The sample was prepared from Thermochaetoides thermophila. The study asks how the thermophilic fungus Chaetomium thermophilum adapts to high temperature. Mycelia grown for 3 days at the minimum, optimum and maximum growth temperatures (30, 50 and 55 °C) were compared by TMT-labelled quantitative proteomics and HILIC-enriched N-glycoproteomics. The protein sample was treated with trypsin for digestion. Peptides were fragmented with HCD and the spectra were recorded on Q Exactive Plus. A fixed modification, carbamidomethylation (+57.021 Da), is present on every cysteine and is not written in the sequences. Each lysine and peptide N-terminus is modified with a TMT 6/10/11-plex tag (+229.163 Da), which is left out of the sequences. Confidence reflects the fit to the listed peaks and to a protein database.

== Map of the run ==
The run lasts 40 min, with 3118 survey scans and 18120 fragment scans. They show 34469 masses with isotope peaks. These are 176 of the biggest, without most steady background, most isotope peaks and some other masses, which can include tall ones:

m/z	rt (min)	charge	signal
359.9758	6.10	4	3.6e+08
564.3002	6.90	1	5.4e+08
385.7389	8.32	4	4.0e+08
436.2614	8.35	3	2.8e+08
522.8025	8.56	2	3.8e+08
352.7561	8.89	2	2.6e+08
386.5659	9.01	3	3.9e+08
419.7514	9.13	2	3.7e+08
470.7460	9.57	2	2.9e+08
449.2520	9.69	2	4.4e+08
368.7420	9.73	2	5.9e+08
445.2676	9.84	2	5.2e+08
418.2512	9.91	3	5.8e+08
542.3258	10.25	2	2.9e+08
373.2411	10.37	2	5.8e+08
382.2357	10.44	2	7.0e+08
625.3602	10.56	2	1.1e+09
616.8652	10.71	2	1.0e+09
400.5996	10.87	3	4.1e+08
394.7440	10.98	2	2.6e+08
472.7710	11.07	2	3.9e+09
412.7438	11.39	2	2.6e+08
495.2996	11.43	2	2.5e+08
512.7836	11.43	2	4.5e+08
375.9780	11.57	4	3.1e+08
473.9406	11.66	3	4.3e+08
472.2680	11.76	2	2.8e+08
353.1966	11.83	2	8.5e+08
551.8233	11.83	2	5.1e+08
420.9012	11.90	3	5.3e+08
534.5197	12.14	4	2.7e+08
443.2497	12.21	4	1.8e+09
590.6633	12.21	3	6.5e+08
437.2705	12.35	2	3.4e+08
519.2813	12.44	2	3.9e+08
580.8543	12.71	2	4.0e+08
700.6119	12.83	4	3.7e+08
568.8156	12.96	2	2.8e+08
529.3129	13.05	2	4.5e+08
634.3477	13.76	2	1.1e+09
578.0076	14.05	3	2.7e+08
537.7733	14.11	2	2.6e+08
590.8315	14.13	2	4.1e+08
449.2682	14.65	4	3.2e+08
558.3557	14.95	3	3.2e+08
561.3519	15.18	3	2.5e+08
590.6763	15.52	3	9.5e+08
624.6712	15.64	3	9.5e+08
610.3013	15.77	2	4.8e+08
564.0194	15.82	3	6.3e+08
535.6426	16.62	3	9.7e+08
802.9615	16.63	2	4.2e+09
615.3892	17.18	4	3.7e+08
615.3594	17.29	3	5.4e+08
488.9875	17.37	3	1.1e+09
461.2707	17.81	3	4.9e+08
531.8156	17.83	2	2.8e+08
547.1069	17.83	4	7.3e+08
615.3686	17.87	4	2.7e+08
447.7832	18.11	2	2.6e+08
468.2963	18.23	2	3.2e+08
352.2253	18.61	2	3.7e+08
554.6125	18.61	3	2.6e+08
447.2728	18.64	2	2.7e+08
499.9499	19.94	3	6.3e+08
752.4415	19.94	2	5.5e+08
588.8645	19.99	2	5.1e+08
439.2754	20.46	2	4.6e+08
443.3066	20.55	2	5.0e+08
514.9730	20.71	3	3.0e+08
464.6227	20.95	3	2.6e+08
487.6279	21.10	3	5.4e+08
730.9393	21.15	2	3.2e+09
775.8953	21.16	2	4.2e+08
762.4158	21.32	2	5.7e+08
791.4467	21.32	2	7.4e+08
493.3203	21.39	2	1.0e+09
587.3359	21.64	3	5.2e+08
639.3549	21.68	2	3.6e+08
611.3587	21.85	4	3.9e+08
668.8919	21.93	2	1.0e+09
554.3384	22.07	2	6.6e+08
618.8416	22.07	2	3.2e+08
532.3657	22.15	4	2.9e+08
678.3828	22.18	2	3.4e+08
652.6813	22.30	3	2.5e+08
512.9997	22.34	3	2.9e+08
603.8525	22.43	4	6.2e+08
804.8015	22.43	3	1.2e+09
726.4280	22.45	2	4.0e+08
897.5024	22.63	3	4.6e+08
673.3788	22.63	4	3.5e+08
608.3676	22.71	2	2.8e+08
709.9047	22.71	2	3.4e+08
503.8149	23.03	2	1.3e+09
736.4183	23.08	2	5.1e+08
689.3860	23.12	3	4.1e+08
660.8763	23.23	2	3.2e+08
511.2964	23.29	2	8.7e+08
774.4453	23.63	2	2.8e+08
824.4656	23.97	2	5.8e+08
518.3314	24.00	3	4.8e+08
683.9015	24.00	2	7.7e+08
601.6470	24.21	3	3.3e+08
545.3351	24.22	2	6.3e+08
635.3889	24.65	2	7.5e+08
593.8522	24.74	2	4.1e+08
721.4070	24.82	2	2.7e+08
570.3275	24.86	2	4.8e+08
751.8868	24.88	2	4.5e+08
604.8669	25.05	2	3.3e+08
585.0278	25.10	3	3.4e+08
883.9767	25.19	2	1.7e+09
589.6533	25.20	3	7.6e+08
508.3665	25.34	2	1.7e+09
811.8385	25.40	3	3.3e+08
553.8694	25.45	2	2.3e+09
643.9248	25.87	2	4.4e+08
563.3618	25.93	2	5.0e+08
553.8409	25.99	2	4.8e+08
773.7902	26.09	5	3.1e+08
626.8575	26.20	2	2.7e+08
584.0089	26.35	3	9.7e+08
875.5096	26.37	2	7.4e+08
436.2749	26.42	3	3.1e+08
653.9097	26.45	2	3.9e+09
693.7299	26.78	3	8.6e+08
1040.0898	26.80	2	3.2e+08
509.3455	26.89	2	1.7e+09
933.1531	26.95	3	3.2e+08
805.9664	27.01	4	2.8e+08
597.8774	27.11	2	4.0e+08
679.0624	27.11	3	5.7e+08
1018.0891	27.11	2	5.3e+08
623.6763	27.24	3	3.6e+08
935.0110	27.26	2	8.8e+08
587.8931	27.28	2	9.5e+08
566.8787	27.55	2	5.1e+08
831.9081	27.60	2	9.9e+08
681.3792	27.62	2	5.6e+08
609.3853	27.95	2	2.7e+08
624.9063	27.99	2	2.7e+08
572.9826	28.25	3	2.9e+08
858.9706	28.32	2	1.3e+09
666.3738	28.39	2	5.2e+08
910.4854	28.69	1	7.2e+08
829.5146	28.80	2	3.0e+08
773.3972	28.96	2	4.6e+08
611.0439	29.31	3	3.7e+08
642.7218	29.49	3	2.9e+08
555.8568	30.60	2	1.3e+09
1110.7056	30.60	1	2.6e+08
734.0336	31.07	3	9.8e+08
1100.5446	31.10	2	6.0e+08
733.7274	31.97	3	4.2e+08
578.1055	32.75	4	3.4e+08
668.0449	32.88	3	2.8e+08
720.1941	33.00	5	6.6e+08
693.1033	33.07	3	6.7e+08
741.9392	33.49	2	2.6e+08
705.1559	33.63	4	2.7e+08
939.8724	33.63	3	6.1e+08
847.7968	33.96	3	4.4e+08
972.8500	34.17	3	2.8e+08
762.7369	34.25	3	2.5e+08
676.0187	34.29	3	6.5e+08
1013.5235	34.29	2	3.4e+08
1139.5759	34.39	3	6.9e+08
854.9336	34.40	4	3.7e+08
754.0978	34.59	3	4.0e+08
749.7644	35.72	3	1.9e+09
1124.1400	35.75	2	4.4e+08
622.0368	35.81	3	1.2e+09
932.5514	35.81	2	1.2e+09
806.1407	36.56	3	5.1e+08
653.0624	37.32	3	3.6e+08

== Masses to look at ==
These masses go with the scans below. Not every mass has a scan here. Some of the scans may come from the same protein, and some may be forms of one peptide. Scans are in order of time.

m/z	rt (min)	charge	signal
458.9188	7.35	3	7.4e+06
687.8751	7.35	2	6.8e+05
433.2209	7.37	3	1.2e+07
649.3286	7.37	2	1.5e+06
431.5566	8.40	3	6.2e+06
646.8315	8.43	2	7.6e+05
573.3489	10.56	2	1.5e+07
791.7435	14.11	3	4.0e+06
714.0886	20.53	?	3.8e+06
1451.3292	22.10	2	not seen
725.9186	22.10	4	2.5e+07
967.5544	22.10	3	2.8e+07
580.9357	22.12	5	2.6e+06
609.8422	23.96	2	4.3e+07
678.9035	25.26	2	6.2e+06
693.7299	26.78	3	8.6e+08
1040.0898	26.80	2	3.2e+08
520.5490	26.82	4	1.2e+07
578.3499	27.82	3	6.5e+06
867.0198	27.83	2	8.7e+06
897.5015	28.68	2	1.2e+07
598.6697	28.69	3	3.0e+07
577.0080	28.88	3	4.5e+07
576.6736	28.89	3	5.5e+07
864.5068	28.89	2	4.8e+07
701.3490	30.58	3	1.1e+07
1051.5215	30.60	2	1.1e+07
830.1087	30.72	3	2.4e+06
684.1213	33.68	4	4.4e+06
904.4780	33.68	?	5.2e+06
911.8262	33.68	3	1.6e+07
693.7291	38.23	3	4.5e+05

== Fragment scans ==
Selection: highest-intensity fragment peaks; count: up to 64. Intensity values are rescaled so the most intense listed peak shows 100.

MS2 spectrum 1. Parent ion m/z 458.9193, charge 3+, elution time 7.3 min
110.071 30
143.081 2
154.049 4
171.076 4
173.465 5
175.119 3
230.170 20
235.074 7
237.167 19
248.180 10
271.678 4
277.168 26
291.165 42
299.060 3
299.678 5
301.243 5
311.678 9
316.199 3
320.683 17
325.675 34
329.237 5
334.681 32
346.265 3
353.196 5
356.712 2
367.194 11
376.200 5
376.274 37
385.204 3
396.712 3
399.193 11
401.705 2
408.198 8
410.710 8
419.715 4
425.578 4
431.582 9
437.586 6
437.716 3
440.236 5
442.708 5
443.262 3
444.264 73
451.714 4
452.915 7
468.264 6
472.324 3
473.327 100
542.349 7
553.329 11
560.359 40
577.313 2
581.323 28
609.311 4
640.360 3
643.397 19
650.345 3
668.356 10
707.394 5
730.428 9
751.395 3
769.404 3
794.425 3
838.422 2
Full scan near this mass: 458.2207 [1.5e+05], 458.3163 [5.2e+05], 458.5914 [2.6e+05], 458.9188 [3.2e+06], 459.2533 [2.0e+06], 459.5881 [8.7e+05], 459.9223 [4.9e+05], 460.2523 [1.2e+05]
Peptide matches:
1) VDHSM(ox)SPK - confident, 99%
Explained peaks: Imm-H (110.071), cleaved tag (230.170), int SM(ox) (235.074), y2++ (237.167), y3-H2O++ (271.678), b3++ (291.165), a1 (301.243), b4-H2O++ (325.675), b1 (329.237), b4++ (334.681), y1 (376.274), b5-H2O++ (399.193), b5++ (408.198), parent-CH4SO+++ (437.586), b6-H2O++ (442.708), b2 (444.264), b6++ (451.714), parent-H2O+++ (452.915), y2 (473.327), y3-H2O (542.349), a3 (553.329), y3 (560.359), b3 (581.323), a4 (640.360), y4-CH4SO (643.397), b4-H2O (650.345), b4 (668.356), y4 (707.394), y5-CH4SO (730.428), b5-CH4SO (751.395), y5 (794.425), b6-CH4SO (838.422)

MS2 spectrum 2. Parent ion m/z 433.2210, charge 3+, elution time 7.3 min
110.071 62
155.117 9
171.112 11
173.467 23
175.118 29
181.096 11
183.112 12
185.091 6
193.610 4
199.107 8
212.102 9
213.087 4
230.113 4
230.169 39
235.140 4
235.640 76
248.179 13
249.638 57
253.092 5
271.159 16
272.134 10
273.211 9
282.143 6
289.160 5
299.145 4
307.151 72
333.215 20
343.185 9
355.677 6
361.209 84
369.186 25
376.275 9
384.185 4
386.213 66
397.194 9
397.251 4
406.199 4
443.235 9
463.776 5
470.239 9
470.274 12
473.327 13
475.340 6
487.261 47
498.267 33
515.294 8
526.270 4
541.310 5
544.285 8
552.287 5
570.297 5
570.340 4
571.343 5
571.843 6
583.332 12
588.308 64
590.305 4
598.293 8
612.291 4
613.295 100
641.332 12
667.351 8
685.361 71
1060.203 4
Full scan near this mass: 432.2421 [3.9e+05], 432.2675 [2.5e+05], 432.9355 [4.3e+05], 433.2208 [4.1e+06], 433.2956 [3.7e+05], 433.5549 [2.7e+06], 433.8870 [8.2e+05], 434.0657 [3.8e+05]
Peptide matches:
1) MHDPTTPNR - confident, 99%
Explained peaks: Imm-H (110.071), int PT-CO (171.112), y1 (175.118), int PT-H2O (181.096), int DP-CO (185.091), y3++ (193.610), int PT (199.107), int PN (212.102), int DP (213.087), cleaved tag (230.169), b2++ (249.638), int HD (253.092), y2-NH3 (272.134), y2 (289.160), b3++ (307.151), a1 (333.215), y6++ (343.185), b4++ (355.677), b1 (361.209), y3-NH3 (369.186), y3 (386.213), b5-H2O++ (397.194), b5++ (406.199), y4-NH3 (470.239), a2 (470.274), y4 (487.261), b2 (498.267), y5-H2O (570.297), y5 (588.308), b3 (613.295), y6-H2O (667.351), y6 (685.361)

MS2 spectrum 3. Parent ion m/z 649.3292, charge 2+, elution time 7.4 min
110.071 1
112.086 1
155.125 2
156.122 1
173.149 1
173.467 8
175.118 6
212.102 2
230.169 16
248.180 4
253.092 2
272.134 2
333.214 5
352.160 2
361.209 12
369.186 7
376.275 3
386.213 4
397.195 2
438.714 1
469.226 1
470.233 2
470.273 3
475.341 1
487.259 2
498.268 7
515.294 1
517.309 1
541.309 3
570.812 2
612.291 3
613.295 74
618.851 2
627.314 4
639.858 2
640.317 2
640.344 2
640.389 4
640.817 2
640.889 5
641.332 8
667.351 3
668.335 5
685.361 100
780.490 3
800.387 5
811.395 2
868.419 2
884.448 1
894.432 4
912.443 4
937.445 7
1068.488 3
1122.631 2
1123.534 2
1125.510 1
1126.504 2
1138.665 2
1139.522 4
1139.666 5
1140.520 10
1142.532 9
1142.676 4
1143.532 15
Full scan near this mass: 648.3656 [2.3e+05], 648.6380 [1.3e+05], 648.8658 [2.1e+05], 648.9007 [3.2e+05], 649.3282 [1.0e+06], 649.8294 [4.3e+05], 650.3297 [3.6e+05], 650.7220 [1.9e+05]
The same neutral mass as scan 2, in a different charge state and at about the same time. Recurring here: that scan's b1, b2, b3, y1, y3, y4 and y6.
Peptide matches:
1) MHDPTTPNR - confident, 99%
Explained peaks: Imm-H (110.071), Imm-R-NH3 (112.086), y1 (175.118), int PN (212.102), cleaved tag (230.169), int HD (253.092), y2-NH3 (272.134), a1 (333.214), b1 (361.209), y3-NH3 (369.186), y3 (386.213), b5-H2O++ (397.195), y8++ (469.226), y4-NH3 (470.233), a2 (470.273), y4 (487.259), b2 (498.268), b3 (613.295), parent-H2O++ (640.317), parent-NH3++ (640.817), y6-H2O (667.351), y6-NH3 (668.335), y6 (685.361), y7 (800.387), b5 (811.395), a6 (884.448), b6-H2O (894.432), b6 (912.443), y8 (937.445), b8 (1123.534)

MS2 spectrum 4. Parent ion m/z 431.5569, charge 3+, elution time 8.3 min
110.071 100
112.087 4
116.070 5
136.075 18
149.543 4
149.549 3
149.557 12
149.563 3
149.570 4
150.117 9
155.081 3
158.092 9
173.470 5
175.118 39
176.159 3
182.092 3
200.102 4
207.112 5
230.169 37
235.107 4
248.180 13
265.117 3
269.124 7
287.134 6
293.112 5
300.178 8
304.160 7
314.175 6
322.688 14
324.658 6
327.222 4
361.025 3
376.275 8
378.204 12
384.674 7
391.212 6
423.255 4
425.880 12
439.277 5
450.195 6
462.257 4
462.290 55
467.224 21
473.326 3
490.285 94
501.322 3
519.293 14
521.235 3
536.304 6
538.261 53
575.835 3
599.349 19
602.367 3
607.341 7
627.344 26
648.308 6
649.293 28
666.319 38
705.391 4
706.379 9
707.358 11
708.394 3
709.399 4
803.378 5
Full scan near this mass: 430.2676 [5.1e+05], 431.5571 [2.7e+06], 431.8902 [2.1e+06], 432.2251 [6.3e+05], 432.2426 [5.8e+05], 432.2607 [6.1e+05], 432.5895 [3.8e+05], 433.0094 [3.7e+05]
Peptide matches:
1) PYHQAYER - confident, 99%
Explained peaks: Imm-H (110.071), Imm-R-NH3 (112.087), Imm-Y (136.075), y1-NH3 (158.092), y1 (175.118), int QA (200.102), int AY-CO (207.112), cleaved tag (230.169), int AY (235.107), int YE-CO (265.117), y2-NH3 (287.134), int YE (293.112), y2 (304.160), b3++ (314.175), y5-H2O++ (324.658), b1 (327.222), b4++ (378.204), parent-NH3+++ (425.880), y3-NH3 (450.195), a2 (462.290), y3 (467.224), b2 (490.285), y4-NH3 (521.235), y4 (538.261), a3 (599.349), b3 (627.344), y5-H2O (648.308), y5-NH3 (649.293), y5 (666.319), y6 (803.378)

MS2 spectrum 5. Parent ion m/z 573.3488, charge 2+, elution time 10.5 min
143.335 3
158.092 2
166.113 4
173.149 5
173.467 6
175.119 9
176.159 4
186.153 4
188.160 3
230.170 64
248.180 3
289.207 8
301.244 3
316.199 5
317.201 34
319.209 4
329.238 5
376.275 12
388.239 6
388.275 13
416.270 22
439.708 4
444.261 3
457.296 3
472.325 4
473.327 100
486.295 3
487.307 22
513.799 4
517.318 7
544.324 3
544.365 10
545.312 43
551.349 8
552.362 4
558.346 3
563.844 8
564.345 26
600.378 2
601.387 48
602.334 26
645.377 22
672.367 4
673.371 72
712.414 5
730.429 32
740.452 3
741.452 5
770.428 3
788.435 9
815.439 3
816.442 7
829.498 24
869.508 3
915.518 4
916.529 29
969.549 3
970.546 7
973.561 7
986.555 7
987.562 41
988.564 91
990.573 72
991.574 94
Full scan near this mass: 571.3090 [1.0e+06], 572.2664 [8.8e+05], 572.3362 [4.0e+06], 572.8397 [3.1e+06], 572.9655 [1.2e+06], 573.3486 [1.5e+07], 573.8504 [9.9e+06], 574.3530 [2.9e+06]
Peptide matches:
1) SVEGAPK - confident, 99%
Explained peaks: cleaved tag (230.170), a1 (289.207), b1 (317.201), y1 (376.275), a2 (388.275), b2 (416.270), y2 (473.327), a3 (517.318), y3 (544.365), b3 (545.312), parent-H2O++ (564.345), y4 (601.387), b4 (602.334), a5 (645.377), b5 (673.371), y5-H2O (712.414), y5 (730.429), b6 (770.428), y6 (829.498)
Likely interfering peptide: VQSPVQTR/2 at m/z 572.34, with y1 (175.119), b2 (457.296), b3 (544.324), b5 (740.452), y7 (815.439), b7 (969.549)

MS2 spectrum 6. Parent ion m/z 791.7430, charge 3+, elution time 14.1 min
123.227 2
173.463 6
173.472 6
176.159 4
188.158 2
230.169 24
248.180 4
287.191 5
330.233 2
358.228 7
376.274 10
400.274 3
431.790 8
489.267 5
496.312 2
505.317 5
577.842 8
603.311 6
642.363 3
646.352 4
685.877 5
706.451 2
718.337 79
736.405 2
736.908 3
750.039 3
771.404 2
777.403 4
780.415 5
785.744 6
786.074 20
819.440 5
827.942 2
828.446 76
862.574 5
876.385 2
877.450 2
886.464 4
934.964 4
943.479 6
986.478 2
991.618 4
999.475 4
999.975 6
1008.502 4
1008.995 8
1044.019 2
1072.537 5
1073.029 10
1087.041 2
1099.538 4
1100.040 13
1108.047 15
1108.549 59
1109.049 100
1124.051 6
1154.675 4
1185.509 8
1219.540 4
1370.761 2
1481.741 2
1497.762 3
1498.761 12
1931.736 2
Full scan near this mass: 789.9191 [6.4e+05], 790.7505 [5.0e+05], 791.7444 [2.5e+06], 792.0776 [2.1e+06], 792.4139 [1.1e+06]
Peptide matches:
1) GAMNDPSTSEYEKEK - confident, 99%
Explained peaks: cleaved tag (230.169), b1 (287.191), a2 (330.233), b2 (358.228), y1 (376.274), y3++ (431.790), b3 (489.267), y4++ (496.312), y2 (505.317), y5++ (577.842), b4 (603.311), y6++ (642.363), y7++ (685.877), b5 (718.337), y8++ (736.405), y8++ isotope (736.908), y9-NH3++ (771.404), parent-H2O+++ (785.744), parent-NH3+++ (786.074), y10-H2O++ (819.440), y10++ (828.446), y3 (862.574), y11-NH3++ (877.450), b13++ (934.964), y4 (991.618), b14++ (999.475), b14++ isotope (999.975), y13++ (1008.502), y13++ isotope (1008.995), y14++ (1044.019), y5 (1154.675), b10 (1219.540), y7 (1370.761)

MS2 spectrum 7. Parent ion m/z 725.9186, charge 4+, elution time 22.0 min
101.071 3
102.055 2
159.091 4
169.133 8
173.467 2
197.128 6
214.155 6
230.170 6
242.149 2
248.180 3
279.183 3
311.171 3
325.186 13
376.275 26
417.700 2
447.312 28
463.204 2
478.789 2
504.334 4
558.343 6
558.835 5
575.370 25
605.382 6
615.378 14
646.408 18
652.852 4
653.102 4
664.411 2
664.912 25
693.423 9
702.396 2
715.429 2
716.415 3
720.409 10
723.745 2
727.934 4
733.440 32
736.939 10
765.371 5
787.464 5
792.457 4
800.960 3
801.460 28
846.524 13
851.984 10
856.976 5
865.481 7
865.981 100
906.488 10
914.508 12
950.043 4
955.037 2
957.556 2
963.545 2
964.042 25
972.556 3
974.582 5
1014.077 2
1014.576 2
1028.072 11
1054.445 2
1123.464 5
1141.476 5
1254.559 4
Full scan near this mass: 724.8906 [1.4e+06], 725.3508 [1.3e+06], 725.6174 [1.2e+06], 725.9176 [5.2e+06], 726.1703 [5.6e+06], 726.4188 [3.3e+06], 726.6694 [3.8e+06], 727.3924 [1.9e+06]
Peptide matches:
1) EAVKETLVGSEEPVQLSAQAK - confident, 99%
Explained peaks: Imm-Q (101.071), Imm-E (102.055), int PV-CO (169.133), int PV (197.128), int QL-CO (214.155), cleaved tag (230.170), int QL (242.149), int PVQ (325.186), y1 (376.275), y2 (447.312), y7-H2O++ (478.789), y3-NH3 (558.343), b6++ (558.835), y3 (575.370), b7++ (615.378), y4 (646.408), b8++ (664.912), b9++ (693.423), y5-H2O (715.429), y5-NH3 (716.415), b10-H2O++ (727.934), y5 (733.440), b10++ (736.939), b11-H2O++ (792.457), b11++ (801.460), y6 (846.524), b12-H2O++ (856.976), b12++ (865.981), b13++ (914.508), b14-H2O++ (955.037), y7-NH3 (957.556), b14++ (964.042), y7 (974.582), b15++ (1028.072)

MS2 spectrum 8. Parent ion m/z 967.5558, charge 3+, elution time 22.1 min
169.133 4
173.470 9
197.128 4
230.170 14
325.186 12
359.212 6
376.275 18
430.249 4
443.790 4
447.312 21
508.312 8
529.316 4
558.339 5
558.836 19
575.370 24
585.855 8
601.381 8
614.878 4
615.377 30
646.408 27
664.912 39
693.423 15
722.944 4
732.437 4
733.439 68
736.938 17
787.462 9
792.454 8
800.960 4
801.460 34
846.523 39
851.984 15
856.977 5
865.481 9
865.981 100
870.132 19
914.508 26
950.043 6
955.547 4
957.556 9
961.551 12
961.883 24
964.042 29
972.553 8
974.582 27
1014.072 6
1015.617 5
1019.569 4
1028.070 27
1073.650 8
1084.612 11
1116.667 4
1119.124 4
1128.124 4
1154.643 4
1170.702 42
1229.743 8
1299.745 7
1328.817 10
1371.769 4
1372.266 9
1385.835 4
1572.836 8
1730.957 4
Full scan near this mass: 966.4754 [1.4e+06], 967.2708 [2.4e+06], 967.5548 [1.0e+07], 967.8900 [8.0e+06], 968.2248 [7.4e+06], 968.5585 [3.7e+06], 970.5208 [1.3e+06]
The same neutral mass as scan 7, in a different charge state and at about the same time. Shared peaks include that scan's b15++, y1, y2, y3, y4, y5, y6 and y7.
Peptide matches:
1) EAVKETLVGSEEPVQLSAQAK - confident, 99%
Explained peaks: int PV-CO (169.133), int PV (197.128), cleaved tag (230.170), int PVQ (325.186), b1 (359.212), y1 (376.275), b2 (430.249), b4++ (443.790), y2 (447.312), b5++ (508.312), b3 (529.316), y3-NH3 (558.339), b6++ (558.836), y3 (575.370), y9++ (585.855), b7++ (615.377), y4 (646.408), b8++ (664.912), b9++ (693.423), y5 (733.439), b10++ (736.938), b11-H2O++ (792.454), b11++ (801.460), y6 (846.523), b12-H2O++ (856.977), b12++ (865.981), b13++ (914.508), y7-NH3 (957.556), parent-H2O+++ (961.551), parent-NH3+++ (961.883), b14++ (964.042), y7 (974.582), b5 (1015.617), b15++ (1028.070), y8 (1073.650), b16++ (1084.612), b6 (1116.667), b17-H2O++ (1119.124), b17++ (1128.124), b18-H2O++ (1154.643), y9 (1170.702), b7 (1229.743), y10 (1299.745), b8 (1328.817), b9 (1385.835), y13 (1572.836), b12 (1730.957)

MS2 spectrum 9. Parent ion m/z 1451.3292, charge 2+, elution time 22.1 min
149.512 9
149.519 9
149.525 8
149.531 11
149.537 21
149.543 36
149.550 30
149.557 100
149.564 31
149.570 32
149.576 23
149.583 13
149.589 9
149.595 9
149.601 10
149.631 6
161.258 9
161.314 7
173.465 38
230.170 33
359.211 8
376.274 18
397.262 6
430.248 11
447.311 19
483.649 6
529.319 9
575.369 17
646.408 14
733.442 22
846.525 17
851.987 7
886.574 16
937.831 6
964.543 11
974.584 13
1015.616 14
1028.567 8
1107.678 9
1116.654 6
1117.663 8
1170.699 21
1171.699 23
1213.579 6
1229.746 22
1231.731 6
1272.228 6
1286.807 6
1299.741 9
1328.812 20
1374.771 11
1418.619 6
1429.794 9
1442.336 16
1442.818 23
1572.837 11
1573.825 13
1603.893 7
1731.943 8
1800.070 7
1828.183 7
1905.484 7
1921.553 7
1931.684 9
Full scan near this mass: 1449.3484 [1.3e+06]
Peptide matches:
1) EAVKETLVGSEEPVQLSAQAK via the M+1 peak - confident, 99%
Explained peaks: cleaved tag (230.170), b1 (359.211), y1 (376.274), b2 (430.248), y2 (447.311), b3 (529.319), y3 (575.369), y4 (646.408), y5 (733.442), y6 (846.525), b4 (886.574), y7 (974.584), b5 (1015.616), b6 (1116.654), b6 isotope (1117.663), y9 (1170.699), y9 isotope (1171.699), b7 (1229.746), y10 (1299.741), b8 (1328.812), y13 (1572.837)

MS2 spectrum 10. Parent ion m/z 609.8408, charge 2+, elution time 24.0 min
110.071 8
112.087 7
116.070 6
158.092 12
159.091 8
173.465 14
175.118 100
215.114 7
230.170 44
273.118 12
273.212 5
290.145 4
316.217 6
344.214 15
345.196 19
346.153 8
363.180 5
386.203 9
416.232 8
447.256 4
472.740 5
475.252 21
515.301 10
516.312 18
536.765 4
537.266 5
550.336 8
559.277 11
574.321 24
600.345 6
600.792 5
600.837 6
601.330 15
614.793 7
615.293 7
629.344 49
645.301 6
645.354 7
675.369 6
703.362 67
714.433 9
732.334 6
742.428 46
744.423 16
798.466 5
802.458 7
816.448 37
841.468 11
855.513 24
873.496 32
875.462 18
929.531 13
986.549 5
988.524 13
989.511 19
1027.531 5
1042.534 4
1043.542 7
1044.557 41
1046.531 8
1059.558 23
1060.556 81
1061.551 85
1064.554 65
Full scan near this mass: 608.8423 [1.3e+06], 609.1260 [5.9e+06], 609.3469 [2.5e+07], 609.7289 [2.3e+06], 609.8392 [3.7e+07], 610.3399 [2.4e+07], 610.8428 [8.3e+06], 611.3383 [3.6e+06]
Peptide matches:
1) NMVEILDR - confident, 99%
Explained peaks: Imm-R-NH3 (112.087), y1-NH3 (158.092), y1 (175.118), cleaved tag (230.170), y2-NH3 (273.118), y2 (290.145), a1 (316.217), b1 (344.214), y3-NH3 (386.203), a2 (447.256), b2 (475.252), y4 (516.312), b3 (574.321), parent-H2O++ (600.837), parent-NH3++ (601.330), y5 (645.354), a4 (675.369), b4 (703.362), y6 (744.423), b5 (816.448), y7 (875.462), b6 (929.531), b7-NH3 (1027.531), b7 (1044.557)
Likely interfering peptide: DAVNIIMGR/2 at m/z 609.35, with y3 (363.180), b2 (416.232), b3 (515.301), b4 (629.344), b5 (742.428), y7 (802.458), b6 (855.513), y8 (873.496), b7 (986.549)

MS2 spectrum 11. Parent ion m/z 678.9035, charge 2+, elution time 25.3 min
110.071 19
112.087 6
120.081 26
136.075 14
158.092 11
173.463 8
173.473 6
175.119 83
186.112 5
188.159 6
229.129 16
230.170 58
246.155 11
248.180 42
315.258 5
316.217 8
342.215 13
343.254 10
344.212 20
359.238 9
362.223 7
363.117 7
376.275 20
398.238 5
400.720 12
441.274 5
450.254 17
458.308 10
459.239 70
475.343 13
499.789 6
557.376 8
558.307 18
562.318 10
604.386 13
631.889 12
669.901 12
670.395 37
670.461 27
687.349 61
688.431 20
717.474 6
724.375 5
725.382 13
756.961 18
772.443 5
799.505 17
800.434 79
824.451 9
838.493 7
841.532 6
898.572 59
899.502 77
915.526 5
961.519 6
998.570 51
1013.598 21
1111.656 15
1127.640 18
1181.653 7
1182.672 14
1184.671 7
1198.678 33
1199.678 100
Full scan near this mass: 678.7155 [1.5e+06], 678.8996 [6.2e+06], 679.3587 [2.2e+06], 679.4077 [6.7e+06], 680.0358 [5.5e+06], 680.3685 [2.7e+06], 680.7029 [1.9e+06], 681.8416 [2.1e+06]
Peptide matches:
1) NDVELVVLAR - confident, 99%
Explained peaks: Imm-R-NH3 (112.087), y1-NH3 (158.092), y1 (175.119), y2-NH3 (229.129), cleaved tag (230.170), y2 (246.155), a1 (316.217), y3-NH3 (342.215), b1 (344.212), y3 (359.238), y4 (458.308), b2 (459.239), y5 (557.376), b3 (558.307), parent-H2O++ (669.901), parent-NH3++ (670.395), y6 (670.461), b4 (687.349), a5 (772.443), y7 (799.505), b5 (800.434), y8 (898.572), b6 (899.502), b7 (998.570), y9 (1013.598), b8 (1111.656)

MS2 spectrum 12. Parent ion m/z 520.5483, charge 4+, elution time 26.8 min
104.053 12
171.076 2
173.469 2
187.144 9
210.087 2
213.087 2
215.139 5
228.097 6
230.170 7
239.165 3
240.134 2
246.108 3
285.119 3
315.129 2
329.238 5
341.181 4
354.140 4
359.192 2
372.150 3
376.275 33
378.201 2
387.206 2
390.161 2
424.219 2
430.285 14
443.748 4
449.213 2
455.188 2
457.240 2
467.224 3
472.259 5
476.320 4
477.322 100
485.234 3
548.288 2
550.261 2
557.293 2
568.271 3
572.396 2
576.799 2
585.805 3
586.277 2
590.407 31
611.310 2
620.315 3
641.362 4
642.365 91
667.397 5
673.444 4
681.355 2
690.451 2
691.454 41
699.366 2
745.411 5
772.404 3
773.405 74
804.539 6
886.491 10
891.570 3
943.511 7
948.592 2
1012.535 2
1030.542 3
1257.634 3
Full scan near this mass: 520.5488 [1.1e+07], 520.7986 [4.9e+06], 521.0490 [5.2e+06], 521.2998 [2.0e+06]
Peptide matches:
1) VTPDMLGSTGSITITK - confident, 99%
Explained peaks: Imm-M (104.053), int IT-CO (187.144), int PD (213.087), int IT (215.139), int GST-H2O (228.097), cleaved tag (230.170), y2++ (239.165), int GST (246.108), b1 (329.238), int LGST (359.192), y1 (376.275), b2 (430.285), y2 (477.322), y3-H2O (572.396), y3 (590.407), b4 (642.365), y4-H2O (673.444), y4 (691.454), a5 (745.411), b5 (773.405), y5 (804.539), b6 (886.491), y6 (891.570), b7 (943.511), y7 (948.592), b8-H2O (1012.535), b8 (1030.542), b11-H2O (1257.634)

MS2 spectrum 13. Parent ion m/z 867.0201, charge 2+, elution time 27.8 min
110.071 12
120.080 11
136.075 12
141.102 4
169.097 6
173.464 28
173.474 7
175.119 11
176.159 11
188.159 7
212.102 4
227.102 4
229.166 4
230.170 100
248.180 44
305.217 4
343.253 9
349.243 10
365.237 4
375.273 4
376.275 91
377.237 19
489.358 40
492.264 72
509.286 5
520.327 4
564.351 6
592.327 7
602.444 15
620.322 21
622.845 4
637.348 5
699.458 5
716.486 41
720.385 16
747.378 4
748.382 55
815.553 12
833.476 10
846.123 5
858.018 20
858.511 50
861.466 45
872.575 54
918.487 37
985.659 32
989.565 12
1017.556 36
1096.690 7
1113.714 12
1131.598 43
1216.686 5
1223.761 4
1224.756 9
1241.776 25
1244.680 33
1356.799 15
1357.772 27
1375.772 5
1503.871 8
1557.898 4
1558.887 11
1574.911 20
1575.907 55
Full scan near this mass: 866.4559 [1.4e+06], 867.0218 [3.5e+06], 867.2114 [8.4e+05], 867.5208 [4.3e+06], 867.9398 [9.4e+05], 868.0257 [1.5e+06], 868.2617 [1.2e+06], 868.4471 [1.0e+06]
Peptide matches:
1) FDQQLGVNIIK - confident, 99%
Explained peaks: Imm-F (120.080), cleaved tag (230.170), a1 (349.243), y1 (376.275), b1 (377.237), y2 (489.358), b2 (492.264), a3 (592.327), y3 (602.444), b3 (620.322), y4-NH3 (699.458), y4 (716.486), a4 (720.385), b4 (748.382), y5 (815.553), parent-H2O++ (858.018), parent-NH3++ (858.511), b5 (861.466), y6 (872.575), b6 (918.487), y7 (985.659), a7 (989.565), b7 (1017.556), y8-NH3 (1096.690), y8 (1113.714), b8 (1131.598), a9 (1216.686), y9-NH3 (1224.756), y9 (1241.776), b9 (1244.680), y10 (1356.799), b10 (1357.772)

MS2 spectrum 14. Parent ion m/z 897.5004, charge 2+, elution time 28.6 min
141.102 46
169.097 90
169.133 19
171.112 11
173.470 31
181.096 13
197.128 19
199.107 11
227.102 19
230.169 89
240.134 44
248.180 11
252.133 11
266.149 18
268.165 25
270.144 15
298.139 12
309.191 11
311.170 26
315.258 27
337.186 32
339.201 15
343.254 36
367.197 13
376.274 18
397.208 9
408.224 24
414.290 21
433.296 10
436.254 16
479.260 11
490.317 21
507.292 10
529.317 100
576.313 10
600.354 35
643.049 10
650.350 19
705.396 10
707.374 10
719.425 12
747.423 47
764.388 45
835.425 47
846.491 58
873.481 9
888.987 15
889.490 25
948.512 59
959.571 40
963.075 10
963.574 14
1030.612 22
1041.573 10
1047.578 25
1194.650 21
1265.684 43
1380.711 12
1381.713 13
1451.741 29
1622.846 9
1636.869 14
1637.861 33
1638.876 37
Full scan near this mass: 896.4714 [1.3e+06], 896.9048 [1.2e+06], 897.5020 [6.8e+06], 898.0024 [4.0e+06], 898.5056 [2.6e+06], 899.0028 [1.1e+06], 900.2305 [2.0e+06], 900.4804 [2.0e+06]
Peptide matches:
1) IADAFVLANCGGK - confident, 99%
Explained peaks: cleaved tag (230.169), a1 (315.258), b1 (343.254), y1 (376.274), b2 (414.290), y2 (433.296), y3 (490.317), b3 (529.317), b4 (600.354), y4 (650.350), a5 (719.425), b5 (747.423), y5 (764.388), y6 (835.425), b6 (846.491), parent-NH3++ (888.987), parent-NH3++ isotope (889.490), y7 (948.512), b7 (959.571), b8 (1030.612), y8 (1047.578), y9 (1194.650), y10 (1265.684), y11 (1380.711), y11 isotope (1381.713), y12 (1451.741)

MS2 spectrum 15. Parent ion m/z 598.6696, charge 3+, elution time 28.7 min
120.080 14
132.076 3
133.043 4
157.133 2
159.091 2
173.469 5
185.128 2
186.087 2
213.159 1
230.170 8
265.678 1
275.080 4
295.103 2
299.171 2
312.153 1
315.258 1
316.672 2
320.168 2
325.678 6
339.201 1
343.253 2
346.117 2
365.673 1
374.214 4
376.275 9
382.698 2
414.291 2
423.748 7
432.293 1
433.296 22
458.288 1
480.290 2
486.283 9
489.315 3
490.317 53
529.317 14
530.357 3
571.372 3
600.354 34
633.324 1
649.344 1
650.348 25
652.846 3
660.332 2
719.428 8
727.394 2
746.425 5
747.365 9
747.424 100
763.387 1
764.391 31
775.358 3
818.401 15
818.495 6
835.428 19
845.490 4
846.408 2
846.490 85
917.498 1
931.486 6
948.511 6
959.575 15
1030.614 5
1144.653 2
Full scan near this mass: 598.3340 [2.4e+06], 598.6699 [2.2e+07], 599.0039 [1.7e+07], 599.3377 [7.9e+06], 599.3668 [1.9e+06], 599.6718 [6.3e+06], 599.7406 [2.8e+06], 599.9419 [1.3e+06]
Same neutral mass as scan 14, at another charge and at about the same time. The peaks in common include scan 14's b8, y1, y2, y3, y4, y5, y6 and y7.
Peptide matches:
1) IADAFVLANCGGK - confident, 99%
Explained peaks: Imm-F (120.080), Imm-C(cam) (133.043), int LA-CO (157.133), int LA (185.128), int AN (186.087), int VL (213.159), cleaved tag (230.170), int NC (275.080), int LAN (299.171), a1 (315.258), y4++ (325.678), b1 (343.253), int ANC (346.117), y1 (376.275), y5++ (382.698), b2 (414.291), y2 (433.296), y3 (490.317), b3 (529.317), b4 (600.354), y4-NH3 (633.324), y4 (650.348), a5 (719.428), y5-NH3 (747.365), b5 (747.424), y5 (764.391), y6-NH3 (818.401), a6 (818.495), y6 (835.428), b6 (846.490), y7-NH3 (931.486), y7 (948.511), b7 (959.575), b8 (1030.614), b9 (1144.653)

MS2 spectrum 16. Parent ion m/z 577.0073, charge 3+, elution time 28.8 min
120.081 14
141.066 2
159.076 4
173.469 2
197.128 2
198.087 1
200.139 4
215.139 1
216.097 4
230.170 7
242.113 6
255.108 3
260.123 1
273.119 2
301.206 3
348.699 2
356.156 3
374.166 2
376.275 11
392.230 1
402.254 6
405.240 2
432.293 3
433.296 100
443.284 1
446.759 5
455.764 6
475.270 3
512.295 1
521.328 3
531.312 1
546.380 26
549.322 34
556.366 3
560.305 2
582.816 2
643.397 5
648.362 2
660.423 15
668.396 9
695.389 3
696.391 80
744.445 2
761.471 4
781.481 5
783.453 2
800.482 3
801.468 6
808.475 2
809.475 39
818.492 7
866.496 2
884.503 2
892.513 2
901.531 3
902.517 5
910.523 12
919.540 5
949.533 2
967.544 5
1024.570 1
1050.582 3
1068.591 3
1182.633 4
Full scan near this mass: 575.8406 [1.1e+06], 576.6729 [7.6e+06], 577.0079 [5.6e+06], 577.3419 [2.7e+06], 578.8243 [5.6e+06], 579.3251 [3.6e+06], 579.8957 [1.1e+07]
Peptide matches:
1) ATFFITGTNIGK via the M+1 peak - confident, 99%
Explained peaks: Imm-F (120.081), int TG-H2O (141.066), int TG (159.076), int IT-H2O (197.128), int TN-H2O (198.087), int IT (215.139), int TN (216.097), cleaved tag (230.170), int TGT-H2O (242.113), int GTN-H2O (255.108), int TGT (260.123), int GTN (273.119), b1 (301.206), int TGTN (374.166), y1 (376.275), b2 (402.254), y2 (433.296), a3 (521.328), b3-H2O (531.312), y3 (546.380), b3 (549.322), y4-NH3 (643.397), y4 (660.423), a4 (668.396), b4 (696.391), y5-NH3 (744.445), y5 (761.471), a5 (781.481), y6-H2O (800.482), y6-NH3 (801.468), b5 (809.475), y6 (818.492), b6-H2O (892.513), y7-H2O (901.531), y7-NH3 (902.517), b6 (910.523), y7 (919.540), b7-H2O (949.533), b7 (967.544), b8-H2O (1050.582), b8 (1068.591), b9 (1182.633)

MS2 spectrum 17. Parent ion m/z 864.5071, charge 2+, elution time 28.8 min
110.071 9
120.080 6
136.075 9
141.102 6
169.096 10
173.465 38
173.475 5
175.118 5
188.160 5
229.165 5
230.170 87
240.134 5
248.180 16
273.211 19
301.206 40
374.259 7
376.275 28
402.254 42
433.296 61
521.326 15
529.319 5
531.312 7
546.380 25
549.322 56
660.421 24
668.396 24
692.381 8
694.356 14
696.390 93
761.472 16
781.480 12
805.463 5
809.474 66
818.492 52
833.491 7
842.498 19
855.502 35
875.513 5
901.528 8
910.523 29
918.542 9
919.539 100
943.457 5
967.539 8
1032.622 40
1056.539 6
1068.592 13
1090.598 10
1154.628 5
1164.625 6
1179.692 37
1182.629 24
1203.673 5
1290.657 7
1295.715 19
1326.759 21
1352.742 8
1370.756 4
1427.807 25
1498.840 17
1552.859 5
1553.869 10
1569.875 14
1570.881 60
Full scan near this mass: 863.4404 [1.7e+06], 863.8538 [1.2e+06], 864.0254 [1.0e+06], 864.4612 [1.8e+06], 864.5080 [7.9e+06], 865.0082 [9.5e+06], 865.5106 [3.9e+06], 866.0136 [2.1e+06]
Peptide matches:
1) ATFFITGTNIGK - confident, 99%
Explained peaks: Imm-F (120.080), cleaved tag (230.170), a1 (273.211), b1 (301.206), a2 (374.259), y1 (376.275), b2 (402.254), y2 (433.296), a3 (521.326), b3-H2O (531.312), y3 (546.380), b3 (549.322), y4 (660.421), a4 (668.396), b4 (696.390), y5 (761.472), a5 (781.480), b5 (809.474), y6 (818.492), parent-H2O++ (855.502), y7-H2O (901.528), b6 (910.523), y7 (919.539), b7 (967.539), y8 (1032.622), b8 (1068.592), b9-H2O (1164.625), y9 (1179.692), b9 (1182.629), b10 (1295.715), y10 (1326.759), b11 (1352.742), y11 (1427.807)

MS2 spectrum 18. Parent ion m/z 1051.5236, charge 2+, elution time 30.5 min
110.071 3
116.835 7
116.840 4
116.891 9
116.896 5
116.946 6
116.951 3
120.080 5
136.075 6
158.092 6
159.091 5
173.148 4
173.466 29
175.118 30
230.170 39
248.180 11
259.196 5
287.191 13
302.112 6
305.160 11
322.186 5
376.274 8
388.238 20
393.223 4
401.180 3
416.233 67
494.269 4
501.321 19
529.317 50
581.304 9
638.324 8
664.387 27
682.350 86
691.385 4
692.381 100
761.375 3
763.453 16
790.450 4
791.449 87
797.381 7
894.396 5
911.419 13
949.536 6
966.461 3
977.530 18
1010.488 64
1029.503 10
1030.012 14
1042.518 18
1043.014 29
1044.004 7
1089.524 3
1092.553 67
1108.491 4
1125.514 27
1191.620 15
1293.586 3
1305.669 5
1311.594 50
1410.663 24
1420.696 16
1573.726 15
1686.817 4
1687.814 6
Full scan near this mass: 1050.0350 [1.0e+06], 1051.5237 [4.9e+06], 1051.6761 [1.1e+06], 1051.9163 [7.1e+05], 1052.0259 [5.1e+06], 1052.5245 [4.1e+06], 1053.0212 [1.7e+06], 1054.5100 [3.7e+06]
Peptide matches:
1) GELYVWDVNDTSTAFR - confident, 99%
Explained peaks: Imm-F (120.080), Imm-Y (136.075), y1-NH3 (158.092), Imm-W (159.091), y1 (175.118), cleaved tag (230.170), a1 (259.196), b1 (287.191), int WD (302.112), y2-NH3 (305.160), y2 (322.186), a2 (388.238), y3 (393.223), int VWD (401.180), b2 (416.233), y4 (494.269), a3 (501.321), b3 (529.317), y5 (581.304), a4 (664.387), y6 (682.350), b4 (692.381), a5 (763.453), b5 (791.449), y7 (797.381), y8-NH3 (894.396), y8 (911.419), a6 (949.536), b6 (977.530), y9 (1010.488), parent-H2O++ (1042.518), parent-NH3++ (1043.014), b7 (1092.553), y10-NH3 (1108.491), y10 (1125.514), b8 (1191.620), y11-H2O (1293.586), b9 (1305.669), y11 (1311.594), y12 (1410.663), b10 (1420.696), y13 (1573.726), y14 (1686.817), y14 isotope (1687.814)

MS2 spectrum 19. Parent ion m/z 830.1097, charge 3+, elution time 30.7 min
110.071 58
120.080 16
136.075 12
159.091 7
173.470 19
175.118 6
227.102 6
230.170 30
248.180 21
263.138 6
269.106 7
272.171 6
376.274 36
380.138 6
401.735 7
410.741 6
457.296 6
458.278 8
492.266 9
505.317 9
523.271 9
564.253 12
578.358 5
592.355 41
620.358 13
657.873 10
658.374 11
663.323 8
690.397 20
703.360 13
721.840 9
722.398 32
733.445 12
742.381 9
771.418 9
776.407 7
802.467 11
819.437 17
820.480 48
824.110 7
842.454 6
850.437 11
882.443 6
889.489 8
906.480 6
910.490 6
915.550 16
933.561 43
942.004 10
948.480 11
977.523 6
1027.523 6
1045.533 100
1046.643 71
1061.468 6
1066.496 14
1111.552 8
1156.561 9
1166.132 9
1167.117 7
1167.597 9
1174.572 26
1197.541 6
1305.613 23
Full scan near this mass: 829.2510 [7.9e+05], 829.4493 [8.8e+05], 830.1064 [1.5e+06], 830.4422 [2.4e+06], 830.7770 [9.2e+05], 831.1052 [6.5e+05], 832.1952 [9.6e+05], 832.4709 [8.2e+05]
Peptide matches:
1) NIYLSLLHMEPEEGQEK - confident, 99%
Explained peaks: Imm-H (110.071), Imm-Y (136.075), int EP (227.102), cleaved tag (230.170), int HM (269.106), y1 (376.274), b2 (457.296), y2 (505.317), y7++ (523.271), b8++ (592.355), b3 (620.358), b9++ (657.873), b9++ isotope (658.374), y4 (690.397), y10++ (721.840), b10++ (722.398), b4 (733.445), b5-H2O (802.467), y5 (819.437), b5 (820.480), parent-H2O+++ (824.110), b6-H2O (915.550), b6 (933.561), y6 (948.480), y7-H2O (1027.523), y7 (1045.533), b7 (1046.643), y8-H2O (1156.561), y8 (1174.572), y9 (1305.613)

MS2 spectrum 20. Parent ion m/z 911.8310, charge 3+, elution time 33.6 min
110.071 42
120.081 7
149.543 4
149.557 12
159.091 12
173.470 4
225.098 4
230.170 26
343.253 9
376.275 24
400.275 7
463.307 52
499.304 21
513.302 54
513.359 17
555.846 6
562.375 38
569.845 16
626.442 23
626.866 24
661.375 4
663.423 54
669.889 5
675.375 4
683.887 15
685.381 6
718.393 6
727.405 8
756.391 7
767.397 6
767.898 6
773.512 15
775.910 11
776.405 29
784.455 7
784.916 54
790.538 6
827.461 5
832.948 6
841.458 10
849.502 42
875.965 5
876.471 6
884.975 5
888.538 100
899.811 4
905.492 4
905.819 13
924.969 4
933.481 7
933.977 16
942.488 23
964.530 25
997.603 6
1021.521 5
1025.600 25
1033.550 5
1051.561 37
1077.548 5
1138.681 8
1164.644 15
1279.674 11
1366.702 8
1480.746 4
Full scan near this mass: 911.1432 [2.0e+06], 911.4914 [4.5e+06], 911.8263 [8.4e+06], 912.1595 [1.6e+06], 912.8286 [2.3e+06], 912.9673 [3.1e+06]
Peptide matches:
1) LGILFDHLNNSDLSDWTVSK via the M+1 peak - confident, 99%
Explained peaks: Imm-H (110.071), Imm-F (120.081), Imm-W (159.091), cleaved tag (230.170), b1 (343.253), y1 (376.275), b2 (400.275), y2 (463.307), b7++ (513.302), b3 (513.359), y3 (562.375), b8++ (569.845), b4 (626.442), b9++ (626.866), y4 (663.423), b10-NH3++ (675.375), b10++ (683.887), b11-H2O++ (718.393), b11++ (727.405), b5 (773.512), b12-H2O++ (775.910), b12-NH3++ (776.405), b12++ (784.916), b13-NH3++ (832.948), b13++ (841.458), y5 (849.502), b14-H2O++ (875.965), b14-H2O++ isotope (876.471), b14++ (884.975), b6 (888.538), parent-H2O+++ (905.492), parent-NH3+++ (905.819), b15-H2O++ (933.481), b15-NH3++ (933.977), b15++ (942.488), y6 (964.530), a7 (997.603), b7 (1025.600), y7-H2O (1033.550), y7 (1051.561), b8 (1138.681), y8 (1164.644), y9 (1279.674), y10 (1366.702), y11 (1480.746)

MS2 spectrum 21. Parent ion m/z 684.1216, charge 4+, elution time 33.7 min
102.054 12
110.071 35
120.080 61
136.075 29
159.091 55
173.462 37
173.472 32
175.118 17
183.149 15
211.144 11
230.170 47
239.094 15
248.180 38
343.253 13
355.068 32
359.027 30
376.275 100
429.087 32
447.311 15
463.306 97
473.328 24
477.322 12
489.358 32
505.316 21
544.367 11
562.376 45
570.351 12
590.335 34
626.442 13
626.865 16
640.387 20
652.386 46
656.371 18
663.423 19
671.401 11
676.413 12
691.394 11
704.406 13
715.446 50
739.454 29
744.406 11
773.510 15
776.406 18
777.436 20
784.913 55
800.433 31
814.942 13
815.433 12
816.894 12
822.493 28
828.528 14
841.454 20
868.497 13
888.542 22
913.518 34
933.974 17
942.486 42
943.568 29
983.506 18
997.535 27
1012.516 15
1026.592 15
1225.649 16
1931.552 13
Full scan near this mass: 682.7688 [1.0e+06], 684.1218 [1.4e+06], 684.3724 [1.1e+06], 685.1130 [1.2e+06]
Peptide matches:
1) LGILFDHLNNSDLSDWTVSK via the M+1 peak - confident, 99%
Explained peaks: Imm-H (110.071), Imm-F (120.080), Imm-W (159.091), cleaved tag (230.170), b1 (343.253), y1 (376.275), y2 (463.306), y3-H2O (544.367), y3 (562.376), b4 (626.442), b9++ (626.865), y4 (663.423), b5 (773.510), b12-NH3++ (776.406), b12++ (784.913), b13++ (841.454), b6 (888.542), b15-NH3++ (933.974), b15++ (942.486)

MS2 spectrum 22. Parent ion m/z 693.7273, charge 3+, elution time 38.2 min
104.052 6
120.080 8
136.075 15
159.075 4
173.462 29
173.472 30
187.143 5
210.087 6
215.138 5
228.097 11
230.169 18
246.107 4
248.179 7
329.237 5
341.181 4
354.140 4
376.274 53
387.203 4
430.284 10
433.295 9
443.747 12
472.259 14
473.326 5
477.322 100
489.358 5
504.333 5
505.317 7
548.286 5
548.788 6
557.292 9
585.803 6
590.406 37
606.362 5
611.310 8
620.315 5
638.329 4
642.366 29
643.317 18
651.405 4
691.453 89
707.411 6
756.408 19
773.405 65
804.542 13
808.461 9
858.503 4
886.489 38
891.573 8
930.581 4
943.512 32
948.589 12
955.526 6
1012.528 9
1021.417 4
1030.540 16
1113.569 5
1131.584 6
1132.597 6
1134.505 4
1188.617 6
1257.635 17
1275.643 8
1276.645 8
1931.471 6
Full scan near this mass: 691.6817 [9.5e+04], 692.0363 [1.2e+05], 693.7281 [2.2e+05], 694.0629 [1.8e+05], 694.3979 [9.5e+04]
The same neutral mass as scan 12, at another charge, but 11 min later. Shared peaks include scan 12's b8, y1, y2, y3, y4, y5, y6 and y7.
Peptide matches:
1) VTPDMLGSTGSITITK - confident, 99%
Explained peaks: Imm-M (104.052), int TG (159.075), int IT-CO (187.143), int IT (215.138), int GST-H2O (228.097), cleaved tag (230.169), int GST (246.107), b1 (329.237), y1 (376.274), b2 (430.284), y2 (477.322), y3 (590.406), b4 (642.366), y4 (691.453), b5 (773.405), y5 (804.542), b6 (886.489), y6 (891.573), y7-H2O (930.581), b7 (943.512), y7 (948.589), b8-H2O (1012.528), b8 (1030.540), b9-H2O (1113.569), b9 (1131.584), b10 (1188.617), b11-H2O (1257.635), b11 (1275.643), b11 isotope (1276.645)

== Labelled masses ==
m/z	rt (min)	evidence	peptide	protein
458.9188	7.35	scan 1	VDHSM(ox)SPK	Formyltetrahydrofolate deformylase-like protein (G0S0M1)
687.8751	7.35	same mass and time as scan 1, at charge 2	VDHSM(ox)SPK	Formyltetrahydrofolate deformylase-like protein (G0S0M1)
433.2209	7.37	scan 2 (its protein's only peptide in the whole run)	MHDPTTPNR	peptide-methionine (S)-S-oxide reductase (G0SI17) (rests on one peptide)
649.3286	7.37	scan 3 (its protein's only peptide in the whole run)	MHDPTTPNR	peptide-methionine (S)-S-oxide reductase (G0SI17) (rests on one peptide)
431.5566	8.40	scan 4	PYHQAYER	Formyltetrahydrofolate deformylase-like protein (G0S0M1)
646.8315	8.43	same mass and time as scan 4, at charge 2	PYHQAYER	Formyltetrahydrofolate deformylase-like protein (G0S0M1)
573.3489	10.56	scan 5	SVEGAPK	Mitochondrial aspartate-glutamate transporter AGC1 (G0SDU1)
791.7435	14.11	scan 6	GAMNDPSTSEYEKEK	Mitochondrial heat shock protein 60-like protein (G0RYB3)
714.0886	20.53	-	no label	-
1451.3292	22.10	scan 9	EAVKETLVGSEEPVQLSAQAK via the M+1 peak	Mitochondrial aspartate-glutamate transporter AGC1 (G0SDU1)
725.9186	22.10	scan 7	EAVKETLVGSEEPVQLSAQAK	Mitochondrial aspartate-glutamate transporter AGC1 (G0SDU1)
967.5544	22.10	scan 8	EAVKETLVGSEEPVQLSAQAK	Mitochondrial aspartate-glutamate transporter AGC1 (G0SDU1)
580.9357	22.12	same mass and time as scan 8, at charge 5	EAVKETLVGSEEPVQLSAQAK	Mitochondrial aspartate-glutamate transporter AGC1 (G0SDU1)
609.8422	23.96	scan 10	NMVEILDR	Protein transport protein SEC31 (G0RZE3)
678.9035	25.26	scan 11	NDVELVVLAR	Formyltetrahydrofolate deformylase-like protein (G0S0M1)
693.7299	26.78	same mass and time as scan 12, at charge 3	VTPDMLGSTGSITITK	Mitochondrial heat shock protein 60-like protein (G0RYB3)
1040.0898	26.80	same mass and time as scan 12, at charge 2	VTPDMLGSTGSITITK	Mitochondrial heat shock protein 60-like protein (G0RYB3)
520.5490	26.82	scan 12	VTPDMLGSTGSITITK	Mitochondrial heat shock protein 60-like protein (G0RYB3)
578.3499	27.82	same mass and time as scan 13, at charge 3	FDQQLGVNIIK	Mitochondrial heat shock protein 60-like protein (G0RYB3)
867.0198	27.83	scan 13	FDQQLGVNIIK	Mitochondrial heat shock protein 60-like protein (G0RYB3)
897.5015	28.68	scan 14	IADAFVLANCGGK	Protein transport protein SEC31 (G0RZE3)
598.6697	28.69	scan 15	IADAFVLANCGGK	Protein transport protein SEC31 (G0RZE3)
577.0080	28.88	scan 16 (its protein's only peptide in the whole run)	ATFFITGTNIGK via the M+1 peak	Deacetylase-like protein (G0S5B8) (rests on one peptide)
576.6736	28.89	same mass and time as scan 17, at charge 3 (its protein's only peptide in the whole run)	ATFFITGTNIGK	Deacetylase-like protein (G0S5B8) (rests on one peptide)
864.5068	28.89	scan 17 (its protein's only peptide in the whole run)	ATFFITGTNIGK	Deacetylase-like protein (G0S5B8) (rests on one peptide)
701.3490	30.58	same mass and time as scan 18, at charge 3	GELYVWDVNDTSTAFR	Protein transport protein SEC31 (G0RZE3)
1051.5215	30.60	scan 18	GELYVWDVNDTSTAFR	Protein transport protein SEC31 (G0RZE3)
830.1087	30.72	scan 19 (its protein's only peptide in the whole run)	NIYLSLLHMEPEEGQEK	Translocation protein (Sec66)-like protein (G0S0B5) (rests on one peptide)
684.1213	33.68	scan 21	LGILFDHLNNSDLSDWTVSK via the M+1 peak	Protein transport protein SEC31 (G0RZE3)
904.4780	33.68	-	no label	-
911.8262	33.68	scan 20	LGILFDHLNNSDLSDWTVSK via the M+1 peak	Protein transport protein SEC31 (G0RZE3)
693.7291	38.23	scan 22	VTPDMLGSTGSITITK	Mitochondrial heat shock protein 60-like protein (G0RYB3)

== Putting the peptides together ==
- Scans 1, 4 and 11: 3 peptides of Formyltetrahydrofolate deformylase-like protein (CTHT_0010500, G0S0M1, Chaetomium thermophilum). These scans cover residues 163-172, 205-212 and 241-248 of its 285 residues.
- Scans 5, 7, 8 and 9: 2 peptides of Mitochondrial aspartate-glutamate transporter AGC1 (CTHT_0052990, G0SDU1, Chaetomium thermophilum). These scans cover residues 11-31 and 479-485 of its 698 residues.
- Scans 6, 12, 13 and 22: 3 peptides of Mitochondrial heat shock protein 60-like protein (CTHT_0006080, G0RYB3, Chaetomium thermophilum). These scans cover residues 338-353, 377-391 and 462-472 of its 575 residues.
- Scans 10, 14, 15, 18, 20 and 21: 4 peptides of Protein transport protein SEC31 (CTHT_0002660, G0RZE3, Chaetomium thermophilum). These scans cover residues 143-158, 573-585, 1136-1143 and 1167-1186 of its 1235 residues.